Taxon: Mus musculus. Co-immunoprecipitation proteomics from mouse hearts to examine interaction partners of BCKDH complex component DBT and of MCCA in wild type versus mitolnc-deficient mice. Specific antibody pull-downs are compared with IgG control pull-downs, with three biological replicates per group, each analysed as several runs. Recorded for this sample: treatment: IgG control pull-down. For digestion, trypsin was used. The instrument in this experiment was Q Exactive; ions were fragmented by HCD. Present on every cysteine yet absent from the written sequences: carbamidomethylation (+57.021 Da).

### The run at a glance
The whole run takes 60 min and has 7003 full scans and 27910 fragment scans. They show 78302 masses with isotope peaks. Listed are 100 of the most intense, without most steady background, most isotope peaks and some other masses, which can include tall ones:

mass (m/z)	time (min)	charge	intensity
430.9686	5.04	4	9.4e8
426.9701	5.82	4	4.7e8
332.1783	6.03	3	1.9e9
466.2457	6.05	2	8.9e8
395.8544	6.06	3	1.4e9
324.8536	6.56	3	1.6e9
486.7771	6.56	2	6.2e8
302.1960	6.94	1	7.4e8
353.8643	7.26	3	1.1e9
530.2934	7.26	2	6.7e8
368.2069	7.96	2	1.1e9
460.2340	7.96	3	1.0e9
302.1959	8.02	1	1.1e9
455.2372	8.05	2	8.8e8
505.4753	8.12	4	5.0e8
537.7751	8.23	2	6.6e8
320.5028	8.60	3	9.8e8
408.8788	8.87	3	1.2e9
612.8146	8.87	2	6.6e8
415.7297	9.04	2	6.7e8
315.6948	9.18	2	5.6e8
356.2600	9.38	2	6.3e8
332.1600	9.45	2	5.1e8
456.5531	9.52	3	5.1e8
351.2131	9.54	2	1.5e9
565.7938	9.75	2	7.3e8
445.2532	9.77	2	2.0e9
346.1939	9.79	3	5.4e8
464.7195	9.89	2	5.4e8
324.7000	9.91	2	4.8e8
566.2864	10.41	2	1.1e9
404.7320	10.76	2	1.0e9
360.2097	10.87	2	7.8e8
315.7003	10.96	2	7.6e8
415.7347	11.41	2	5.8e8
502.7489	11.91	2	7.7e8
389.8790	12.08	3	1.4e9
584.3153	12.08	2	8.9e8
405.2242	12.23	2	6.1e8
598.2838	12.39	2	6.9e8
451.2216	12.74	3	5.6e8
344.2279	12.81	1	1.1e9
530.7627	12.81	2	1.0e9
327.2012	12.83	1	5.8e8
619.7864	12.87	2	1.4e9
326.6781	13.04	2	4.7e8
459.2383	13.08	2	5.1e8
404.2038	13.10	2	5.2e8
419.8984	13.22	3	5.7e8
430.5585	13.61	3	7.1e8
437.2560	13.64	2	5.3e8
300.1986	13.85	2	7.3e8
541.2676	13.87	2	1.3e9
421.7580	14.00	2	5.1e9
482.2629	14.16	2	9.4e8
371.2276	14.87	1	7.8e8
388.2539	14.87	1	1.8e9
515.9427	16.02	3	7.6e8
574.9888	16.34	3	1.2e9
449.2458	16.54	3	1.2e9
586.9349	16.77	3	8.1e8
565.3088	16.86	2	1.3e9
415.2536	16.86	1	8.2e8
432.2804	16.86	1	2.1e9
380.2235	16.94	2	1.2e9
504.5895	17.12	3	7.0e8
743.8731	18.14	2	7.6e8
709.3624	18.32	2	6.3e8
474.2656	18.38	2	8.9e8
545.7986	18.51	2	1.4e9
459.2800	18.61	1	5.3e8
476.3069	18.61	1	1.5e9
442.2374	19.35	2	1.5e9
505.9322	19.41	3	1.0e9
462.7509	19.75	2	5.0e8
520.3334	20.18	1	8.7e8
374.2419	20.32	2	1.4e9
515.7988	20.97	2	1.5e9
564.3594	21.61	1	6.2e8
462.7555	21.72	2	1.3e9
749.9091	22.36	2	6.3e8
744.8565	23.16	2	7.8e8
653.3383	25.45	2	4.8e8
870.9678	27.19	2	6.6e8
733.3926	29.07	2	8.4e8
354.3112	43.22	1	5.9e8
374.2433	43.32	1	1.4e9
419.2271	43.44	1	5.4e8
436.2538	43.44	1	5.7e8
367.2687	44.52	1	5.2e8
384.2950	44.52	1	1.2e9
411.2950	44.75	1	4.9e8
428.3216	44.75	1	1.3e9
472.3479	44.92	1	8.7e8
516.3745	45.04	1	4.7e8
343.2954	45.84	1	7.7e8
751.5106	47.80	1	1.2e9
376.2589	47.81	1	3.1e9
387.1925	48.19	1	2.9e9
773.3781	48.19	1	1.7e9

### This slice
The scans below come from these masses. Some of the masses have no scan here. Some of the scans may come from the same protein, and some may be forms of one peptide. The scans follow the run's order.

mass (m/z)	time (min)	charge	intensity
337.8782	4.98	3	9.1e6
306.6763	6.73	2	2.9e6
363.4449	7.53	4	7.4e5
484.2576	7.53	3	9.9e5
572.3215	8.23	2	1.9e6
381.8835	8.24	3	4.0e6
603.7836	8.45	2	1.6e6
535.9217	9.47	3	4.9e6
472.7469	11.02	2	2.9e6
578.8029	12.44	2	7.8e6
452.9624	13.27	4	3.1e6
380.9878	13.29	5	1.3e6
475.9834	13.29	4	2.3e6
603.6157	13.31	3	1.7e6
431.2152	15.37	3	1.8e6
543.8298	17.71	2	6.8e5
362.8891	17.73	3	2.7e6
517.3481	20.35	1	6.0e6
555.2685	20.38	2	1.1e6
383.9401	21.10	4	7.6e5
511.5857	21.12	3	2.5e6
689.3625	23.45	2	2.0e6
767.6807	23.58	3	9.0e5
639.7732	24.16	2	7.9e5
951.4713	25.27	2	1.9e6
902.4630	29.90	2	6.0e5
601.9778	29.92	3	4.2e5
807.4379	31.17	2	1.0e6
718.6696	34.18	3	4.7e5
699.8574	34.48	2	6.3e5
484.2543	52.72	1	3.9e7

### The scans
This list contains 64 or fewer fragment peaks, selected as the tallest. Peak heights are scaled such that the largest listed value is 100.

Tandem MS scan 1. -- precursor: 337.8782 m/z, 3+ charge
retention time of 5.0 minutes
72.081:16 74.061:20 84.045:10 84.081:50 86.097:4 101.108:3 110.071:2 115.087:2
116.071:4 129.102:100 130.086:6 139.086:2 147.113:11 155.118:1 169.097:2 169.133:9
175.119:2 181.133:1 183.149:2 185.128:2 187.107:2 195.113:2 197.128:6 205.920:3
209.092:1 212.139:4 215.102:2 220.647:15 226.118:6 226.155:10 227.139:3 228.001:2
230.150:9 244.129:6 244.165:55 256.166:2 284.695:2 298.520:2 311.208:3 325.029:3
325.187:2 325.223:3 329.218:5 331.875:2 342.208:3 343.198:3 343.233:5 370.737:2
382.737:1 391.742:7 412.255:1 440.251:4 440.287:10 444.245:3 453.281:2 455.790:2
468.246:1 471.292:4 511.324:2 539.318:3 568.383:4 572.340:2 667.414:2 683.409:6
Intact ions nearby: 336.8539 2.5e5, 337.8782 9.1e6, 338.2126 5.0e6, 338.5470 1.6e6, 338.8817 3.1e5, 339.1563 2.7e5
Possible peptides:
  KTPK(+42.01)TAVPK - 99%
Labelled peaks: 129.102 = y1-H2O, 244.165 = y2, 84.081 = K-NH3 immonium, 74.061 = y1 2+, 72.081 = V immonium, 147.113 = y1, 226.155 = y2-H2O, 230.150 = b2, 391.742 = y7 2+, 130.086 = y1-NH3, 343.233 = y3, 440.251 = int(PK(+42.01)TA), 212.139 = b2-H2O, 343.198 = int(K(+42.01)TA), 101.108 = a1, 325.223 = y3-H2O, 539.318 = int(PK(+42.01)TAV), 227.139 = y2-NH3, 325.187 = int(K(+42.01)TA-H2O), 331.875 = prec-H2O 3+, 667.414 = y6-H2O, 382.737 = y7-H2O 2+

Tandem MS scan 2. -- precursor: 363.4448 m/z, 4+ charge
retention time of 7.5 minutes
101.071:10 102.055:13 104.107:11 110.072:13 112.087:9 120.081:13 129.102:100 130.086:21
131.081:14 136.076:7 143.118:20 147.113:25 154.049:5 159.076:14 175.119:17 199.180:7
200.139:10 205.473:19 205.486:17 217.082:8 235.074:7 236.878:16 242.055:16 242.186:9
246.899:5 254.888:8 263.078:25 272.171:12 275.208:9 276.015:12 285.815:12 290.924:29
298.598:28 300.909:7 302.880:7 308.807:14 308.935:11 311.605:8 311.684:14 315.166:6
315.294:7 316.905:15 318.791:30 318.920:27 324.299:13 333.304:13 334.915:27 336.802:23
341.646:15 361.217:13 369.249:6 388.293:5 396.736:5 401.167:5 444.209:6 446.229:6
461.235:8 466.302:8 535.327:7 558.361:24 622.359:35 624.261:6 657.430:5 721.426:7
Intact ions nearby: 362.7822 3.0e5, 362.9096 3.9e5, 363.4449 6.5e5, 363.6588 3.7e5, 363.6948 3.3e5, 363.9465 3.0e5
Possible peptides:
  AKDEQSAVSM(+15.99)LKK - 99%
Labelled peaks: 129.102 = y1-H2O, 622.359 = y5, 147.113 = y1, 558.361 = y5-CH4SO, 130.086 = y1-NH3, 311.684 = y5 2+, 102.055 = E immonium, 361.217 = y6 2+, 200.139 = b2, 101.071 = Q immonium, 275.208 = y2, 721.426 = y6, 535.327 = y4, 315.166 = b3, 444.209 = b4, 657.430 = y6-CH4SO, 388.293 = y3, 396.736 = y7 2+

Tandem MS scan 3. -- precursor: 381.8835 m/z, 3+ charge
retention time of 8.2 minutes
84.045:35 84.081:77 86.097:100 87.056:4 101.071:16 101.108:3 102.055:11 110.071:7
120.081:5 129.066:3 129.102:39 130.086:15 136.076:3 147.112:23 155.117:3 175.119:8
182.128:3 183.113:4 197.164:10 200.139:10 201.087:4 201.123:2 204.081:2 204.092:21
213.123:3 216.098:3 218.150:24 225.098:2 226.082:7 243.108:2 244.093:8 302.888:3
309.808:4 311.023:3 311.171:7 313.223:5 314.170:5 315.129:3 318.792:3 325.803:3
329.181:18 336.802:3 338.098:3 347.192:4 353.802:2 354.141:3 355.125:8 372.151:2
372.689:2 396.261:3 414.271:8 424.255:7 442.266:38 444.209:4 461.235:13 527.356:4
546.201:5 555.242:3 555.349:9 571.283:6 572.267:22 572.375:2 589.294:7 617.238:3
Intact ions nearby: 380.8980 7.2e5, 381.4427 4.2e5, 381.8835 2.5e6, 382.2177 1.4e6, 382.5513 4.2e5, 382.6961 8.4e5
Possible peptides:
  KAELLQNEAK - 99%
Labelled peaks: 86.097 = L/I immonium, 84.081 = K-NH3 immonium, 129.102 = y1-H2O, 442.266 = b4, 84.045 = E-H2O immonium, 218.150 = y2, 147.112 = y1, 572.267 = y5-NH3, 329.181 = b3, 101.071 = Q immonium, 130.086 = y1-NH3, 461.235 = y4, 102.055 = E immonium, 200.139 = b2, 555.349 = b5, 414.271 = a4, 244.093 = int(NE), 589.294 = y5, 424.255 = b4-H2O, 311.171 = b3-H2O, 226.082 = int(NE-H2O), 571.283 = y5-H2O, 314.170 = int(AEL), 347.192 = y3, 444.209 = y4-NH3, 201.087 = int(AE), 87.056 = N immonium, 527.356 = a5, 183.113 = b2-NH3, 216.098 = int(NE-CO), 182.128 = b2-H2O, 354.141 = int(QNE-H2O), 315.129 = int(NEA), 213.123 = b4-NH3 2+, 101.108 = a1, 243.108 = int(QN), 201.123 = y2-NH3, 372.151 = int(QNE)

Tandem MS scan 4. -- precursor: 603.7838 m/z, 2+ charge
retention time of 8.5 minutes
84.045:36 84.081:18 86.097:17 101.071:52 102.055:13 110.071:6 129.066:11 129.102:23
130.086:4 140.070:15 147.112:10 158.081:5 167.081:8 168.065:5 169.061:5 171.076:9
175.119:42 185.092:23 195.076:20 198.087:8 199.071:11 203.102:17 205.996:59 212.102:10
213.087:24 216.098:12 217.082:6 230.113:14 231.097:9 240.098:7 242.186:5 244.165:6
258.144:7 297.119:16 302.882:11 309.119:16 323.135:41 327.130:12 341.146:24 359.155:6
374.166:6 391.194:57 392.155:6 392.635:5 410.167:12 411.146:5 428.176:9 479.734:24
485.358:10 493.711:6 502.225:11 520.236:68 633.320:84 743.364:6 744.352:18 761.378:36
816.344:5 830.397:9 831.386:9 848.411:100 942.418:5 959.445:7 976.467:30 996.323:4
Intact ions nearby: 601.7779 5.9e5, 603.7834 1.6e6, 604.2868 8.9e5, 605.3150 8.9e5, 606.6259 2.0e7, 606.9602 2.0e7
Possible peptides:
  ETQSQLESER - 99%
Labelled peaks: 848.411 = y7, 633.320 = y5, 520.236 = y4, 391.194 = y3, 101.071 = Q immonium, 175.119 = y1, 84.045 = E-H2O immonium, 761.378 = y6, 976.467 = y8, 341.146 = b3-H2O, 213.087 = b2-H2O, 479.734 = y8-H2O 2+, 744.352 = y6-NH3, 86.097 = L/I immonium, 203.102 = a2, 230.113 = int(TQ), 102.055 = a1, 216.098 = int(QS), 199.071 = int(ES-H2O), 502.225 = y4-H2O, 212.102 = int(TQ-H2O), 831.386 = y7-NH3, 830.397 = y7-H2O, 428.176 = b4-H2O, 231.097 = b2, 198.087 = int(QS-H2O), 959.445 = y8-NH3, 217.082 = int(ES), 374.166 = y3-NH3, 743.364 = y6-H2O, 359.155 = b3

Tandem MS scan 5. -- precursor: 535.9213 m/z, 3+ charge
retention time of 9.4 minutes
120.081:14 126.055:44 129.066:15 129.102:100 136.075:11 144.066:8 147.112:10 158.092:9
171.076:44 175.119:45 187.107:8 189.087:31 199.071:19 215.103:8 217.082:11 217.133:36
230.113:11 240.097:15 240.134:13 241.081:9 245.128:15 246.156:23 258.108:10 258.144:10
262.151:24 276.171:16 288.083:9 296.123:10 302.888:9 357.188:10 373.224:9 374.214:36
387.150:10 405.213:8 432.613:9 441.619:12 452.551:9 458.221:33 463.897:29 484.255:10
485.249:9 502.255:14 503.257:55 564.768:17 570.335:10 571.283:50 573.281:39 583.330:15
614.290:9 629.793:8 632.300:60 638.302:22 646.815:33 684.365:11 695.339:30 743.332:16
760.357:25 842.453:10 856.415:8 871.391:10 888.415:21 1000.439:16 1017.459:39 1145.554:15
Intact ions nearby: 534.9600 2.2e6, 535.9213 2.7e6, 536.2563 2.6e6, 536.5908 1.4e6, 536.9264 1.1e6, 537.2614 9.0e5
Possible peptides:
  ESPFKEQQEEQAR - 99%
Labelled peaks: 632.300 = y5, 503.257 = y4, 571.283 = b5-H2O, 175.119 = y1, 1017.459 = y8, 573.281 = y9 2+, 217.133 = int(PF-CO), 374.214 = y3, 646.815 = y10 2+, 189.087 = a2, 695.339 = y11 2+, 463.897 = y11 3+, 760.357 = y6, 246.156 = y2, 638.302 = y10-NH3 2+, 888.415 = y7, 199.071 = b2-H2O, 564.768 = y9-NH3 2+, 743.332 = y6-NH3, 276.171 = int(FK), 1000.439 = y8-NH3, 245.128 = int(PF), 240.097 = int(EQ-H2O), 1145.554 = y9, 120.081 = F immonium, 240.134 = int(KE-H2O), 217.082 = b2, 230.113 = int(EQ-CO), 387.150 = int(QEE), 258.108 = int(EQ), 357.188 = y3-NH3, 258.144 = int(KE), 871.391 = y7-NH3, 296.123 = b3-H2O, 485.249 = y4-H2O, 158.092 = y1-NH3, 614.290 = y5-H2O, 373.224 = int(PFK), 405.213 = int(FKE)

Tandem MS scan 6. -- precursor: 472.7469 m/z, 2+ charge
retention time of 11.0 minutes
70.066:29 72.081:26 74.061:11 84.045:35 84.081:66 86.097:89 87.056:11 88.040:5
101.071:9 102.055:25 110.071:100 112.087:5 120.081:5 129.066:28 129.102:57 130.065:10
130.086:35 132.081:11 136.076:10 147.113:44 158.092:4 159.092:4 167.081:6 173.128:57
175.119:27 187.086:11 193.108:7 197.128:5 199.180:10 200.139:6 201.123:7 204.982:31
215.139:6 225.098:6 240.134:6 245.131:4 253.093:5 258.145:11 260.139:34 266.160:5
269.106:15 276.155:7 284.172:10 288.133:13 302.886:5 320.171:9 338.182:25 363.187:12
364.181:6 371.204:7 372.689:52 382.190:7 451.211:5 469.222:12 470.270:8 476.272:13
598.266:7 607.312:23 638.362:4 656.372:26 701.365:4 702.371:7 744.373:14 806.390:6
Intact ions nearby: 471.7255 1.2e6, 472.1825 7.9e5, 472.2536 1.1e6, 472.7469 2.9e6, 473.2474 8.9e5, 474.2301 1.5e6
Possible peptides:
  SLHMLSEK - 99%
Labelled peaks: 110.071 = H immonium, 86.097 = L/I immonium, 84.081 = K-NH3 immonium, 129.102 = y1-H2O, 173.128 = a2, 372.689 = y6 2+, 147.113 = y1, 130.086 = y1-NH3, 84.045 = E-H2O immonium, 102.055 = E immonium, 338.182 = b3, 607.312 = y5, 269.106 = int(HM), 744.373 = y6, 476.272 = y4, 363.187 = y3, 469.222 = b4, 258.145 = y2-H2O, 320.171 = b3-H2O, 382.190 = int(LHM), 276.155 = y2, 201.123 = b2, 451.211 = b4-H2O, 245.131 = int(ML)

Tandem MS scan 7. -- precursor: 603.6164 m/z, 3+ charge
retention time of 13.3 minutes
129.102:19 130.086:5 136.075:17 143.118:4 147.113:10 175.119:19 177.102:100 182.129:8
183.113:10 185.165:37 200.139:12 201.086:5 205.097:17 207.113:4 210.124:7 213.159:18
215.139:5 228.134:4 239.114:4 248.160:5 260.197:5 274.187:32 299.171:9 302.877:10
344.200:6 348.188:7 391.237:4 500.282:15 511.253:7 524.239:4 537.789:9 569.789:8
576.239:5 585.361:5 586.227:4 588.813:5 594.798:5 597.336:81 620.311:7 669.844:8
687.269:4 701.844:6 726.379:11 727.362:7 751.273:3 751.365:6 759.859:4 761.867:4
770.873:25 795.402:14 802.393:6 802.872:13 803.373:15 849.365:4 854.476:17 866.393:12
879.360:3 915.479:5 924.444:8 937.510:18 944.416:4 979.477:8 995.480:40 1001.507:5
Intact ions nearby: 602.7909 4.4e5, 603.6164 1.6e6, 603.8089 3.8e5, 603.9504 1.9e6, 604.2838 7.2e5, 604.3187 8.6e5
Possible peptides:
  GFSDYTHM(+15.99)KEPPEVR - 99%
Labelled peaks: 177.102 = a2, 597.336 = y5, 274.187 = y2, 770.873 = y13-CH4SO 2+, 175.119 = y1, 937.510 = y8-CH4SO, 136.075 = Y immonium, 205.097 = b2, 854.476 = y7, 803.373 = y13 2+ isotope, 500.282 = y4, 802.872 = y13 2+, 726.379 = y6, 299.171 = y5 2+, 537.789 = y9-CH4SO 2+, 569.789 = y9 2+, 669.844 = y11-CH4SO 2+, 620.311 = y10 2+, 701.844 = y11 2+, 1001.507 = y8, 239.114 = int(TH)
Probable co-eluting peptide: LVAEGNLYSNK/2 at m/z 604.32, with 147.113 = y1, 213.159 = b2, 348.188 = y3, 511.253 = y4, 795.402 = y7, 924.444 = y8, 995.480 = y9

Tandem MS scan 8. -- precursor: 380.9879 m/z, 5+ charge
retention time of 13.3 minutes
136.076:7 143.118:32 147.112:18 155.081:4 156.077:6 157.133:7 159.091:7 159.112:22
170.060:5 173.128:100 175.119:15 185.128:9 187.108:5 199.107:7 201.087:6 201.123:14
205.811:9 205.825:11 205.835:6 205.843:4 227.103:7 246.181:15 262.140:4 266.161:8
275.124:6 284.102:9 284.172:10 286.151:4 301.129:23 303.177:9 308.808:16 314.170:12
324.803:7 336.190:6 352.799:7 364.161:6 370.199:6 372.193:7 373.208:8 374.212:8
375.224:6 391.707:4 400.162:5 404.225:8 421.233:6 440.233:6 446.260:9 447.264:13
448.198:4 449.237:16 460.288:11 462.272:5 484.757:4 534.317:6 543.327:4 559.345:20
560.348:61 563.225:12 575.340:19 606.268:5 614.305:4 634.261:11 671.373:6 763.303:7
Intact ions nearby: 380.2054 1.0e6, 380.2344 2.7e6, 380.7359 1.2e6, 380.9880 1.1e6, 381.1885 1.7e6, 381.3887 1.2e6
Possible peptides:
  GLYHFDAEAPEHLHHK - 90%
Labelled peaks: 143.118 = a2, 147.112 = y1, 449.237 = y7 2+, 284.172 = y2, 266.161 = y2-H2O, 136.076 = Y immonium, 671.373 = y5, 421.233 = y3, 336.190 = y5 2+, 534.317 = y4, 440.233 = y7-H2O 2+, 484.757 = y8 2+, 391.707 = y6-H2O 2+

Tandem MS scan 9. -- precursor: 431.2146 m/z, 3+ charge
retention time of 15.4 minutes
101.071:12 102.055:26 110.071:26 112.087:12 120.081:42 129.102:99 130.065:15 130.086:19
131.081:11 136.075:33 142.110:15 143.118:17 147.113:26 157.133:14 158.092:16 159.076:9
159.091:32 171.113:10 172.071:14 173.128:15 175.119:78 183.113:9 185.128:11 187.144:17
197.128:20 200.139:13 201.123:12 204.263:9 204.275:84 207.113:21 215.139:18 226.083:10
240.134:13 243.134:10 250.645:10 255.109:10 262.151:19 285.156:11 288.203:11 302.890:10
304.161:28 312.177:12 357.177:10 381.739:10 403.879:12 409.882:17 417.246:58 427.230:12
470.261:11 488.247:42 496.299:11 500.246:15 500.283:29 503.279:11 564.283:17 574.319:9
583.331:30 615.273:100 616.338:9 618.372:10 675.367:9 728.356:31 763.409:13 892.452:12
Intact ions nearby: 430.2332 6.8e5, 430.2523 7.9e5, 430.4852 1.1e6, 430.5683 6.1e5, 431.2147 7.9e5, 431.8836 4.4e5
Possible peptides:
  DRVEDLM(+15.99)LER - 99%
Labelled peaks: 615.273 = b5, 175.119 = y1, 417.246 = y3, 728.356 = b6, 500.283 = y4-CH4SO, 304.161 = y2, 102.055 = E immonium, 564.283 = y4, 409.882 = prec-CH4SO 3+, 158.092 = y1-NH3, 500.246 = b4, 112.087 = R-NH3 immonium, 255.109 = b2-NH3

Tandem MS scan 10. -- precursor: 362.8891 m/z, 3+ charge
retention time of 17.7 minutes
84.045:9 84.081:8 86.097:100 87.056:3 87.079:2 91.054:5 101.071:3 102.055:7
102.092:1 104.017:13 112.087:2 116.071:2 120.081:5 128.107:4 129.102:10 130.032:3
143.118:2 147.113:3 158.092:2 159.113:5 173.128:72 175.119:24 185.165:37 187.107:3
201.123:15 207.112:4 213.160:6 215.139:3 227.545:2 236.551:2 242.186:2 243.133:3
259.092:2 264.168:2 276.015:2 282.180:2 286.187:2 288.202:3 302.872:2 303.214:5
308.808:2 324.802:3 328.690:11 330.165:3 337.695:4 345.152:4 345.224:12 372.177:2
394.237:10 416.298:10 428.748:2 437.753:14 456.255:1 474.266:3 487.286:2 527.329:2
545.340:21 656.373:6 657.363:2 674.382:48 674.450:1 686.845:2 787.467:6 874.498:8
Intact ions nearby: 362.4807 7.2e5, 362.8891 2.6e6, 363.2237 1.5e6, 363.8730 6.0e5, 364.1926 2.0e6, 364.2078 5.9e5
Possible peptides:
  LVSLEELKR - 99%
Labelled peaks: 86.097 = L/I immonium, 173.128 = int(SL-CO), 674.382 = y5, 185.165 = a2, 175.119 = y1, 545.340 = y4, 201.123 = int(SL), 437.753 = y7 2+, 328.690 = y5-H2O 2+, 416.298 = y3, 394.237 = y6 2+, 84.045 = E-H2O immonium, 84.081 = K-NH3 immonium, 874.498 = y7, 102.055 = E immonium, 656.373 = y5-H2O, 787.467 = y6, 213.160 = b2, 303.214 = y2, 159.113 = int(VS-CO), 337.695 = y5 2+, 215.139 = int(LE-CO), 243.133 = int(LE), 187.107 = int(VS), 330.165 = int(SLE), 286.187 = y2-NH3, 428.748 = y7-H2O 2+, 282.180 = b3-H2O, 527.329 = y4-H2O, 259.092 = int(EE), 158.092 = y1-NH3, 657.363 = y5-NH3, 112.087 = R-NH3 immonium, 264.168 = y4-H2O 2+, 487.286 = y8 2+, 372.177 = int(LEE), 242.186 = int(LK)

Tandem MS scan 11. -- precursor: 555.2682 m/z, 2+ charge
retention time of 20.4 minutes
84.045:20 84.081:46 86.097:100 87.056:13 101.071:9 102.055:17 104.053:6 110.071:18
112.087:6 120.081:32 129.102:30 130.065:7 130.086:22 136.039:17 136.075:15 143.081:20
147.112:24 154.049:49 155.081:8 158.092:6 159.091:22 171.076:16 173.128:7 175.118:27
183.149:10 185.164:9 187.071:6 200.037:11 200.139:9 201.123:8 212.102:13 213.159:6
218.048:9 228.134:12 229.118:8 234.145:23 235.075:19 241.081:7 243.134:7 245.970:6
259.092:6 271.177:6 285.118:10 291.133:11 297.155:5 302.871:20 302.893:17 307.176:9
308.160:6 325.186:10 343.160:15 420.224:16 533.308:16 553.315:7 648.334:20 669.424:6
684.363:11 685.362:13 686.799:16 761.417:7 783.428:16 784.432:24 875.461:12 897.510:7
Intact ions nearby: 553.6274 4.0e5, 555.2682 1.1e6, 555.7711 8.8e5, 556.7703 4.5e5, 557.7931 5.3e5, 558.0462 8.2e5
Possible peptides:
  SM(+15.99)NIDLWSK - 99%
Labelled peaks: 86.097 = L/I immonium, 84.081 = K-NH3 immonium, 129.102 = y1-H2O, 147.112 = y1, 234.145 = y2, 130.086 = y1-NH3, 159.091 = W immonium, 648.334 = y5, 235.075 = b2, 171.076 = b2-CH4SO, 533.308 = y4, 420.224 = y3, 343.160 = int(NID), 87.056 = N immonium, 875.461 = y7, 285.118 = b3-CH4SO, 761.417 = y6, 104.053 = M immonium

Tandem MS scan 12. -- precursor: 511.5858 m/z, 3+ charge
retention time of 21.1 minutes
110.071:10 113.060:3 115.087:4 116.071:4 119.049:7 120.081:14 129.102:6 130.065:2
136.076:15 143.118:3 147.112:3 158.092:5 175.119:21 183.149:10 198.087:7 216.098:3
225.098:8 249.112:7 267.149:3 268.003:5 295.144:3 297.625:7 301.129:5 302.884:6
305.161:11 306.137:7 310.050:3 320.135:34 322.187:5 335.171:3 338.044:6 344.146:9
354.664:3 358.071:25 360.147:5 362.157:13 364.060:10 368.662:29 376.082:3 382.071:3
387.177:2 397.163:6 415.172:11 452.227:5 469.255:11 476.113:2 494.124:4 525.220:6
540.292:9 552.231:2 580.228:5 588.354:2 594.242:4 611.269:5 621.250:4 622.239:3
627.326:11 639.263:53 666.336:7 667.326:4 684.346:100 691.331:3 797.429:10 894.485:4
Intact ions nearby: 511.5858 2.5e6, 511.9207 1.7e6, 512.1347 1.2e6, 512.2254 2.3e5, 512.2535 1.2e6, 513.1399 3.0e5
Possible peptides:
  SHHYNPLGSAFFR - 99%
Labelled peaks: 684.346 = y6, 639.263 = b5, 320.135 = b5 2+, 368.662 = b6 2+, 175.119 = y1, 136.076 = Y immonium, 120.081 = F immonium, 362.157 = b3, 469.255 = y3, 305.161 = y2-NH3, 415.172 = int(HYN), 627.326 = y5, 110.071 = H immonium, 797.429 = y7, 540.292 = y4, 344.146 = b3-H2O, 225.098 = b2, 198.087 = int(GSA-H2O), 666.336 = y6-H2O, 525.220 = b4, 452.227 = y3-NH3, 360.147 = b6-NH3 2+, 322.187 = y2, 611.269 = a5, 158.092 = y1-NH3, 301.129 = int(HY), 894.485 = y8, 667.326 = y6-NH3, 621.250 = b5-H2O, 622.239 = b5-NH3, 295.144 = int(FF), 216.098 = int(GSA), 267.149 = int(FF-CO), 552.231 = int(HHYN)

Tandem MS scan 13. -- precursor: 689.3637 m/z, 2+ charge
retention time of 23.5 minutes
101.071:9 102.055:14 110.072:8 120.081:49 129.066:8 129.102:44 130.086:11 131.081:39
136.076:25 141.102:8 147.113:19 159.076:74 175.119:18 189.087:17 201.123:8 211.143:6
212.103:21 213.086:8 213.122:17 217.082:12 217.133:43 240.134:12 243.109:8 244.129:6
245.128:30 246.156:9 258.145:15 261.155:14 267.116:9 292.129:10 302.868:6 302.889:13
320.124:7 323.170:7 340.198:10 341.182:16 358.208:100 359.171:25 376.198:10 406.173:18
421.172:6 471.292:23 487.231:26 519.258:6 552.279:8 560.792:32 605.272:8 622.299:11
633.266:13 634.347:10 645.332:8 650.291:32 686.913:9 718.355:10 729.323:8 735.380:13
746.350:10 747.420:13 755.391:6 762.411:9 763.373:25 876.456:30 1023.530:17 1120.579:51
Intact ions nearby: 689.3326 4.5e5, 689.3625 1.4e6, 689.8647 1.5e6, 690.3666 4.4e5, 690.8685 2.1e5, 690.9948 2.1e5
Possible peptides:
  SAVPFNQYLPNK - 99%
Labelled peaks: 358.208 = y3, 159.076 = b2, 1120.579 = y9, 120.081 = F immonium, 129.102 = y1-H2O, 217.133 = int(PF-CO), 131.081 = a2, 650.291 = int(PFNQY), 560.792 = y9 2+, 245.128 = int(PF), 876.456 = y7, 487.231 = int(PFNQ), 136.076 = Y immonium, 763.373 = int(PFNQYL), 359.171 = int(PFN), 471.292 = y4, 212.103 = int(PN), 147.113 = y1, 406.173 = int(NQY), 1023.530 = y8, 341.182 = y3-NH3, 258.145 = b3, 261.155 = y2, 240.134 = b3-H2O, 130.086 = y1-NH3, 292.129 = int(QY), 340.198 = y3-H2O, 762.411 = y6, 101.071 = Q immonium, 552.279 = y9-NH3 2+, 243.109 = int(NQ), 211.143 = int(LP), 519.258 = int(NQYL), 244.129 = y2-NH3

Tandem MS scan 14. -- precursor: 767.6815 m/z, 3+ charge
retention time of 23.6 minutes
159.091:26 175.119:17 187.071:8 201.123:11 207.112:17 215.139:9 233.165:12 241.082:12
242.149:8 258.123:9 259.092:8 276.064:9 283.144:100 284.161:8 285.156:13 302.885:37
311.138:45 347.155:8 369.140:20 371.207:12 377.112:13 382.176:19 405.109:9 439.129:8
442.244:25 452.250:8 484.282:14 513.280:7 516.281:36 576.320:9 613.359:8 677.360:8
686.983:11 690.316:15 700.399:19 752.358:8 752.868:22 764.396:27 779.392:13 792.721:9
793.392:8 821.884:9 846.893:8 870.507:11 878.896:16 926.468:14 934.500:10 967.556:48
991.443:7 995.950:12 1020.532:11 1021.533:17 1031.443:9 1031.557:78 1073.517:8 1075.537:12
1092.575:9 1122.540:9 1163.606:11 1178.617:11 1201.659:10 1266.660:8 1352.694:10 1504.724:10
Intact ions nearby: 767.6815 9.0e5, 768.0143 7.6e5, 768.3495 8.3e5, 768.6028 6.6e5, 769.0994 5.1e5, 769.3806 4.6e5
Possible peptides:
  YFAYDCESSFPGISTGPM(+15.99)KK - 99%
Labelled peaks: 283.144 = a2, 1031.557 = y10, 967.556 = y10-CH4SO, 311.138 = b2, 516.281 = y10 2+, 764.396 = y7, 700.399 = y7-CH4SO, 382.176 = b3, 878.896 = y16 2+, 484.282 = y10-CH4SO 2+, 377.112 = int(CES), 995.950 = y18 2+, 870.507 = y9-CH4SO, 1178.617 = y11, 1352.694 = y13, 934.500 = y9, 1201.659 = y12-CH4SO, 405.109 = int(DCE), 576.320 = y5, 846.893 = y16-CH4SO 2+, 439.129 = int(YDC), 677.360 = y6

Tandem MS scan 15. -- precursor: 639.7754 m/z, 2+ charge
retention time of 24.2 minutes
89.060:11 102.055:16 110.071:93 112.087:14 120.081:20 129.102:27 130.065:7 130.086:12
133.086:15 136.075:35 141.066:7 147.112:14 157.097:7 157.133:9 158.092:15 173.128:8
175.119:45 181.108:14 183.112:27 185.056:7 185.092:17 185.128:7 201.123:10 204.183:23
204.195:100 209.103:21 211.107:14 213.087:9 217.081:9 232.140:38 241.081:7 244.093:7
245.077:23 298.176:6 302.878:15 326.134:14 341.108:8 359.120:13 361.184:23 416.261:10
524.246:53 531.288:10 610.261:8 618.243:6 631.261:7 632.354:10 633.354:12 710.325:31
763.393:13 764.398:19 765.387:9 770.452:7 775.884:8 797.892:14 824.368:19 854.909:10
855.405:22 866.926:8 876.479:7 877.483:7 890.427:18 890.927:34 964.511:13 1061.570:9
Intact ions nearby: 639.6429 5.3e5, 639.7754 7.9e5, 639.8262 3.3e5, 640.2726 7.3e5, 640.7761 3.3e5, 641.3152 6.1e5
Possible peptides:
  (-17.03)-QVDENWYEGR - 99%
Labelled peaks: 524.246 = y4, 175.119 = y1, 232.140 = y2, 136.075 = Y immonium, 710.325 = y5, 183.112 = a2, 361.184 = y3, 824.368 = y6, 102.055 = E immonium, 158.092 = y1-NH3, 211.107 = b2, 326.134 = b3, 112.087 = R-NH3 immonium, 359.120 = int(DEN), 341.108 = int(DEN-H2O), 631.261 = prec-NH3 2+

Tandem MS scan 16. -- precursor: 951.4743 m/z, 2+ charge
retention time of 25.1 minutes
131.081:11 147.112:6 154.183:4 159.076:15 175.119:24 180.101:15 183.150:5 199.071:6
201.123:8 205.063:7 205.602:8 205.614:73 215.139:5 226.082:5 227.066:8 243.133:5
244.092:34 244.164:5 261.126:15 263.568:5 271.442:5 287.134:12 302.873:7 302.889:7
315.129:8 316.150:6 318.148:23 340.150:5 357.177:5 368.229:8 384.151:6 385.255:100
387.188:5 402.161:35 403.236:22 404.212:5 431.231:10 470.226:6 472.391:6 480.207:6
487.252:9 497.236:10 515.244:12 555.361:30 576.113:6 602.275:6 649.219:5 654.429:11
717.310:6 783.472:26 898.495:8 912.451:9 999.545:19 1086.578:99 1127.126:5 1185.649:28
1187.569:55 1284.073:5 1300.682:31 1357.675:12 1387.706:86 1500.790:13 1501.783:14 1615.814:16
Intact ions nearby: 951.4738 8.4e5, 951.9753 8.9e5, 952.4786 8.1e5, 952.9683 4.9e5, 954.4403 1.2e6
Possible peptides:
  SAQDLSDVSTDEVGIPLR - 99%
Labelled peaks: 385.255 = y3, 1086.578 = y10, 1387.706 = y13, 402.161 = b4, 244.092 = int(QD), 1300.682 = y12, 555.361 = y5, 1185.649 = y11, 783.472 = y7, 175.119 = y1, 999.545 = y9, 1615.814 = y15, 159.076 = b2, 1501.783 = y14 isotope, 1500.790 = y14, 515.244 = b5, 287.134 = b3, 654.429 = y6, 131.081 = a2, 497.236 = b5-H2O, 487.252 = a5, 368.229 = y3-NH3, 315.129 = int(AQD), 201.123 = int(LS), 898.495 = y8, 717.310 = b7, 602.275 = b6, 384.151 = b4-H2O, 316.150 = int(DLS), 357.177 = int(QDL)

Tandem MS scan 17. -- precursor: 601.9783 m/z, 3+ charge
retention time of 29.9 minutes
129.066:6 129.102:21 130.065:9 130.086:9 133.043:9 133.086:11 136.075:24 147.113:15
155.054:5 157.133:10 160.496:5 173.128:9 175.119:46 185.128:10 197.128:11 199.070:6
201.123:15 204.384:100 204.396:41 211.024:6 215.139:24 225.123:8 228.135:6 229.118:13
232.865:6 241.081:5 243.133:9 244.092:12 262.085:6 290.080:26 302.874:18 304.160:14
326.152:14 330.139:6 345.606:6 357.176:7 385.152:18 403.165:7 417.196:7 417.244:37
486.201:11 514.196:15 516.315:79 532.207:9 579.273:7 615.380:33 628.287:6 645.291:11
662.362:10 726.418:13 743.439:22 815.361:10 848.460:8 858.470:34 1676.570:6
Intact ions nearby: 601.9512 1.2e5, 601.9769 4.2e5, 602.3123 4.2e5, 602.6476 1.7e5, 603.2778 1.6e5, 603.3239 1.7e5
Possible peptides:
  EICELTSIDQVVLER - 99%
Labelled peaks: 516.315 = y4, 175.119 = y1, 417.244 = y3, 858.470 = y7, 615.380 = y5, 290.080 = int(CE), 215.139 = a2, 743.439 = y6, 385.152 = b3-H2O, 514.196 = b4-H2O, 201.123 = int(SI), 304.160 = y2, 229.118 = int(ID), 726.418 = y6-NH3, 244.092 = int(DQ), 645.291 = b5, 815.361 = b7-H2O, 532.207 = b4, 133.043 = C(cam) immonium, 173.128 = int(SI-CO), 243.133 = b2, 225.123 = b2-H2O, 357.176 = int(IDQ), 403.165 = b3, 417.196 = int(TSID), 262.085 = int(CE-CO), 228.135 = int(QV)

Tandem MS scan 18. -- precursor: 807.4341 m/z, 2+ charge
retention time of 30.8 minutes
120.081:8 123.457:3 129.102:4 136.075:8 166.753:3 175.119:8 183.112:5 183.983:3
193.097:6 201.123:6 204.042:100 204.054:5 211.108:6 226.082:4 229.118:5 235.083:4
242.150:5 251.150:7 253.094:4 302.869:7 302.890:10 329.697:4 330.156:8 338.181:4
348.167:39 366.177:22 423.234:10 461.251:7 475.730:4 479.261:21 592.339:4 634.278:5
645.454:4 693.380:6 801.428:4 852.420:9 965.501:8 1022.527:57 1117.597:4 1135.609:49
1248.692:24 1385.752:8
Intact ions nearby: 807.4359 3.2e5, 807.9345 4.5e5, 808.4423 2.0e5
Possible peptides: not identified

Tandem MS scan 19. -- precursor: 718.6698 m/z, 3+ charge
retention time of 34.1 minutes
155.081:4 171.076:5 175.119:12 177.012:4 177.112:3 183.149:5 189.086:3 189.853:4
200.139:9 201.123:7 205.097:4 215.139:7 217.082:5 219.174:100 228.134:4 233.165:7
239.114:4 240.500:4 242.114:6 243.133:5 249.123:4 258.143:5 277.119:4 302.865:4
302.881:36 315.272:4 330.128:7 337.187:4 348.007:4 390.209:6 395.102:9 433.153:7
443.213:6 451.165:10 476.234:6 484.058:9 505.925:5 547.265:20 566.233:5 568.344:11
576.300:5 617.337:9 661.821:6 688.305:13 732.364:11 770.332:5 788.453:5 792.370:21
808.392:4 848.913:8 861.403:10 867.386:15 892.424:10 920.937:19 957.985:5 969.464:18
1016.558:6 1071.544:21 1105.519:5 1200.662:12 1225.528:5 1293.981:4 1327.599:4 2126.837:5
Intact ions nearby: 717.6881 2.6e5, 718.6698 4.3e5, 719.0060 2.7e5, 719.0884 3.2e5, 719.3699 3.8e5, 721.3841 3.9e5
Possible peptides:
  TDPGSIFDIDPLEDNIQSR and a sodium ion in place of a proton (+21.982 Da), position not fixed by the fragments - 90%
Labelled peaks: 792.370 = y13 2+, 1071.544 = y9, 920.937 = y16 2+, 969.464 = y17 2+, 175.119 = y1, 732.364 = y6, 861.403 = y7, 892.424 = y15 2+, 617.337 = y5, 848.913 = y14 2+, 242.114 = int(PGS), 390.209 = y3, 217.082 = b2, 258.143 = int(GSI), 189.086 = a2

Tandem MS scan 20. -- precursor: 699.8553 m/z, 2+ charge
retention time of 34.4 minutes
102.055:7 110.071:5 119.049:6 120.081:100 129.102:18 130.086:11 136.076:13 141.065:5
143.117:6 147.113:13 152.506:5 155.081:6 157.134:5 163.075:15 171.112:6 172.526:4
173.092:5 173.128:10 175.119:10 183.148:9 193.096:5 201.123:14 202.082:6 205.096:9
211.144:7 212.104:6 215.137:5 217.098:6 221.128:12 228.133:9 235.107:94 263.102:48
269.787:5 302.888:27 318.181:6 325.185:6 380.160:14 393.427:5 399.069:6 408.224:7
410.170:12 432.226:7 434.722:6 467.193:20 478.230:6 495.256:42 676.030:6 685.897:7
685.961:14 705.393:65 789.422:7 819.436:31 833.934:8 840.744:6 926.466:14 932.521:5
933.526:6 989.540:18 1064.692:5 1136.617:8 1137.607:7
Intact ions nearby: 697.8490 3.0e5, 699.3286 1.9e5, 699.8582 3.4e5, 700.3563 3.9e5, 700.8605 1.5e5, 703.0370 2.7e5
Possible peptides:
  DFFGINPISNFK - 99%
Labelled peaks: 120.081 = F immonium, 235.107 = a2, 705.393 = y6, 263.102 = b2, 495.256 = y4, 819.436 = y7, 467.193 = b4, 129.102 = y1-H2O, 989.540 = y9, 201.123 = int(IS), 147.113 = y1, 410.170 = b3, 130.086 = y1-NH3, 173.128 = int(IS-CO), 205.096 = int(FG), 228.133 = int(IN), 183.148 = int(PI-CO), 1136.617 = y10, 211.144 = int(PI), 408.224 = y3, 432.226 = int(FGIN), 202.082 = int(SN), 933.526 = y8 isotope, 318.181 = int(FGI), 212.104 = int(NP), 478.230 = y4-NH3, 143.117 = int(GI-CO), 171.112 = int(GI), 325.185 = int(INP), 932.521 = y8

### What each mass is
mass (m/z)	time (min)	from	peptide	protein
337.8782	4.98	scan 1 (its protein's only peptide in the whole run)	KTPK(+42.01)TAVPK	Naca (rests on one peptide)
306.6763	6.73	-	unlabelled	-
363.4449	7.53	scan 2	AKDEQSAVSM(+15.99)LKK	Sptbn1
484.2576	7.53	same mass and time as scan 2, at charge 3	AKDEQSAVSM(+15.99)LKK	Sptbn1
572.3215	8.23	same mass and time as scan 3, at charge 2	KAELLQNEAK	Lamb1
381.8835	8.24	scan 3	KAELLQNEAK	Lamb1
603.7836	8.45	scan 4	ETQSQLESER	Dsp
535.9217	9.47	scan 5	ESPFKEQQEEQAR	Lamb1
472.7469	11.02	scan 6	SLHMLSEK	Nebl
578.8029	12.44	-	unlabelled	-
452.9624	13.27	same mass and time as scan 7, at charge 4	GFSDYTHM(+15.99)KEPPEVR	Nebl
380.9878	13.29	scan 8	GLYHFDAEAPEHLHHK	Nebl
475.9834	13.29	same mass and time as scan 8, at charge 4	GLYHFDAEAPEHLHHK	Nebl
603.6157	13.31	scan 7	GFSDYTHM(+15.99)KEPPEVR	Nebl
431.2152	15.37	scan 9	DRVEDLM(+15.99)LER	Lamb1
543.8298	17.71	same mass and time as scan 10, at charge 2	LVSLEELKR	Dsp
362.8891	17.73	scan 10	LVSLEELKR	Dsp
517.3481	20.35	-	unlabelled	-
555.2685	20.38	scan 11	SM(+15.99)NIDLWSK	Lrpprc
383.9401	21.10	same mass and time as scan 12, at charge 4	SHHYNPLGSAFFR	Nebl
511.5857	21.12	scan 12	SHHYNPLGSAFFR	Nebl
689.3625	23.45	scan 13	SAVPFNQYLPNK	Limch1
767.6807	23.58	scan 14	YFAYDCESSFPGISTGPM(+15.99)KK	Lamb1
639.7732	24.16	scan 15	(-17.03)-QVDENWYEGR	Sorbs1
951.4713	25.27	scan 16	SAQDLSDVSTDEVGIPLR	Sorbs1
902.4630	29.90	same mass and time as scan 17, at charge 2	EICELTSIDQVVLER	Myo1b
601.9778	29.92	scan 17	EICELTSIDQVVLER	Myo1b
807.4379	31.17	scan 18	unlabelled	-
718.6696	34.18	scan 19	TDPGSIFDIDPLEDNIQSR and a sodium ion in place of a proton (+21.982 Da), position not fixed by the fragments	Nebl
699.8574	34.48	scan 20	DFFGINPISNFK	Srl
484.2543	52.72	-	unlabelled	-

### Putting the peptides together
- Scans 3, 5, 9 and 14: 4 peptides of Laminin subunit beta-1 (Lamb1, P02469). These scans cover residues 165-184, 1354-1376 and 1718-1727 of its 1786 residues.
- Scans 4 and 10: 2 peptides of Desmoplakin (Dsp, E9Q557). These scans cover residues 1088-1096 and 1935-1944 of its 2883 residues.
- Scans 6, 7, 8, 12 and 19: 5 peptides of Nebulette (Nebl, B7ZCI2). These scans cover residues 135-149, 243-255, 313-328 and 846-872 of its 1014 residues.
- Scans 15 and 16: 2 peptides of Sorbin and SH3 domain-containing protein 1 (Sorbs1, Q62417). These scans cover residues 204-221 and 1155-1164 of its 1290 residues.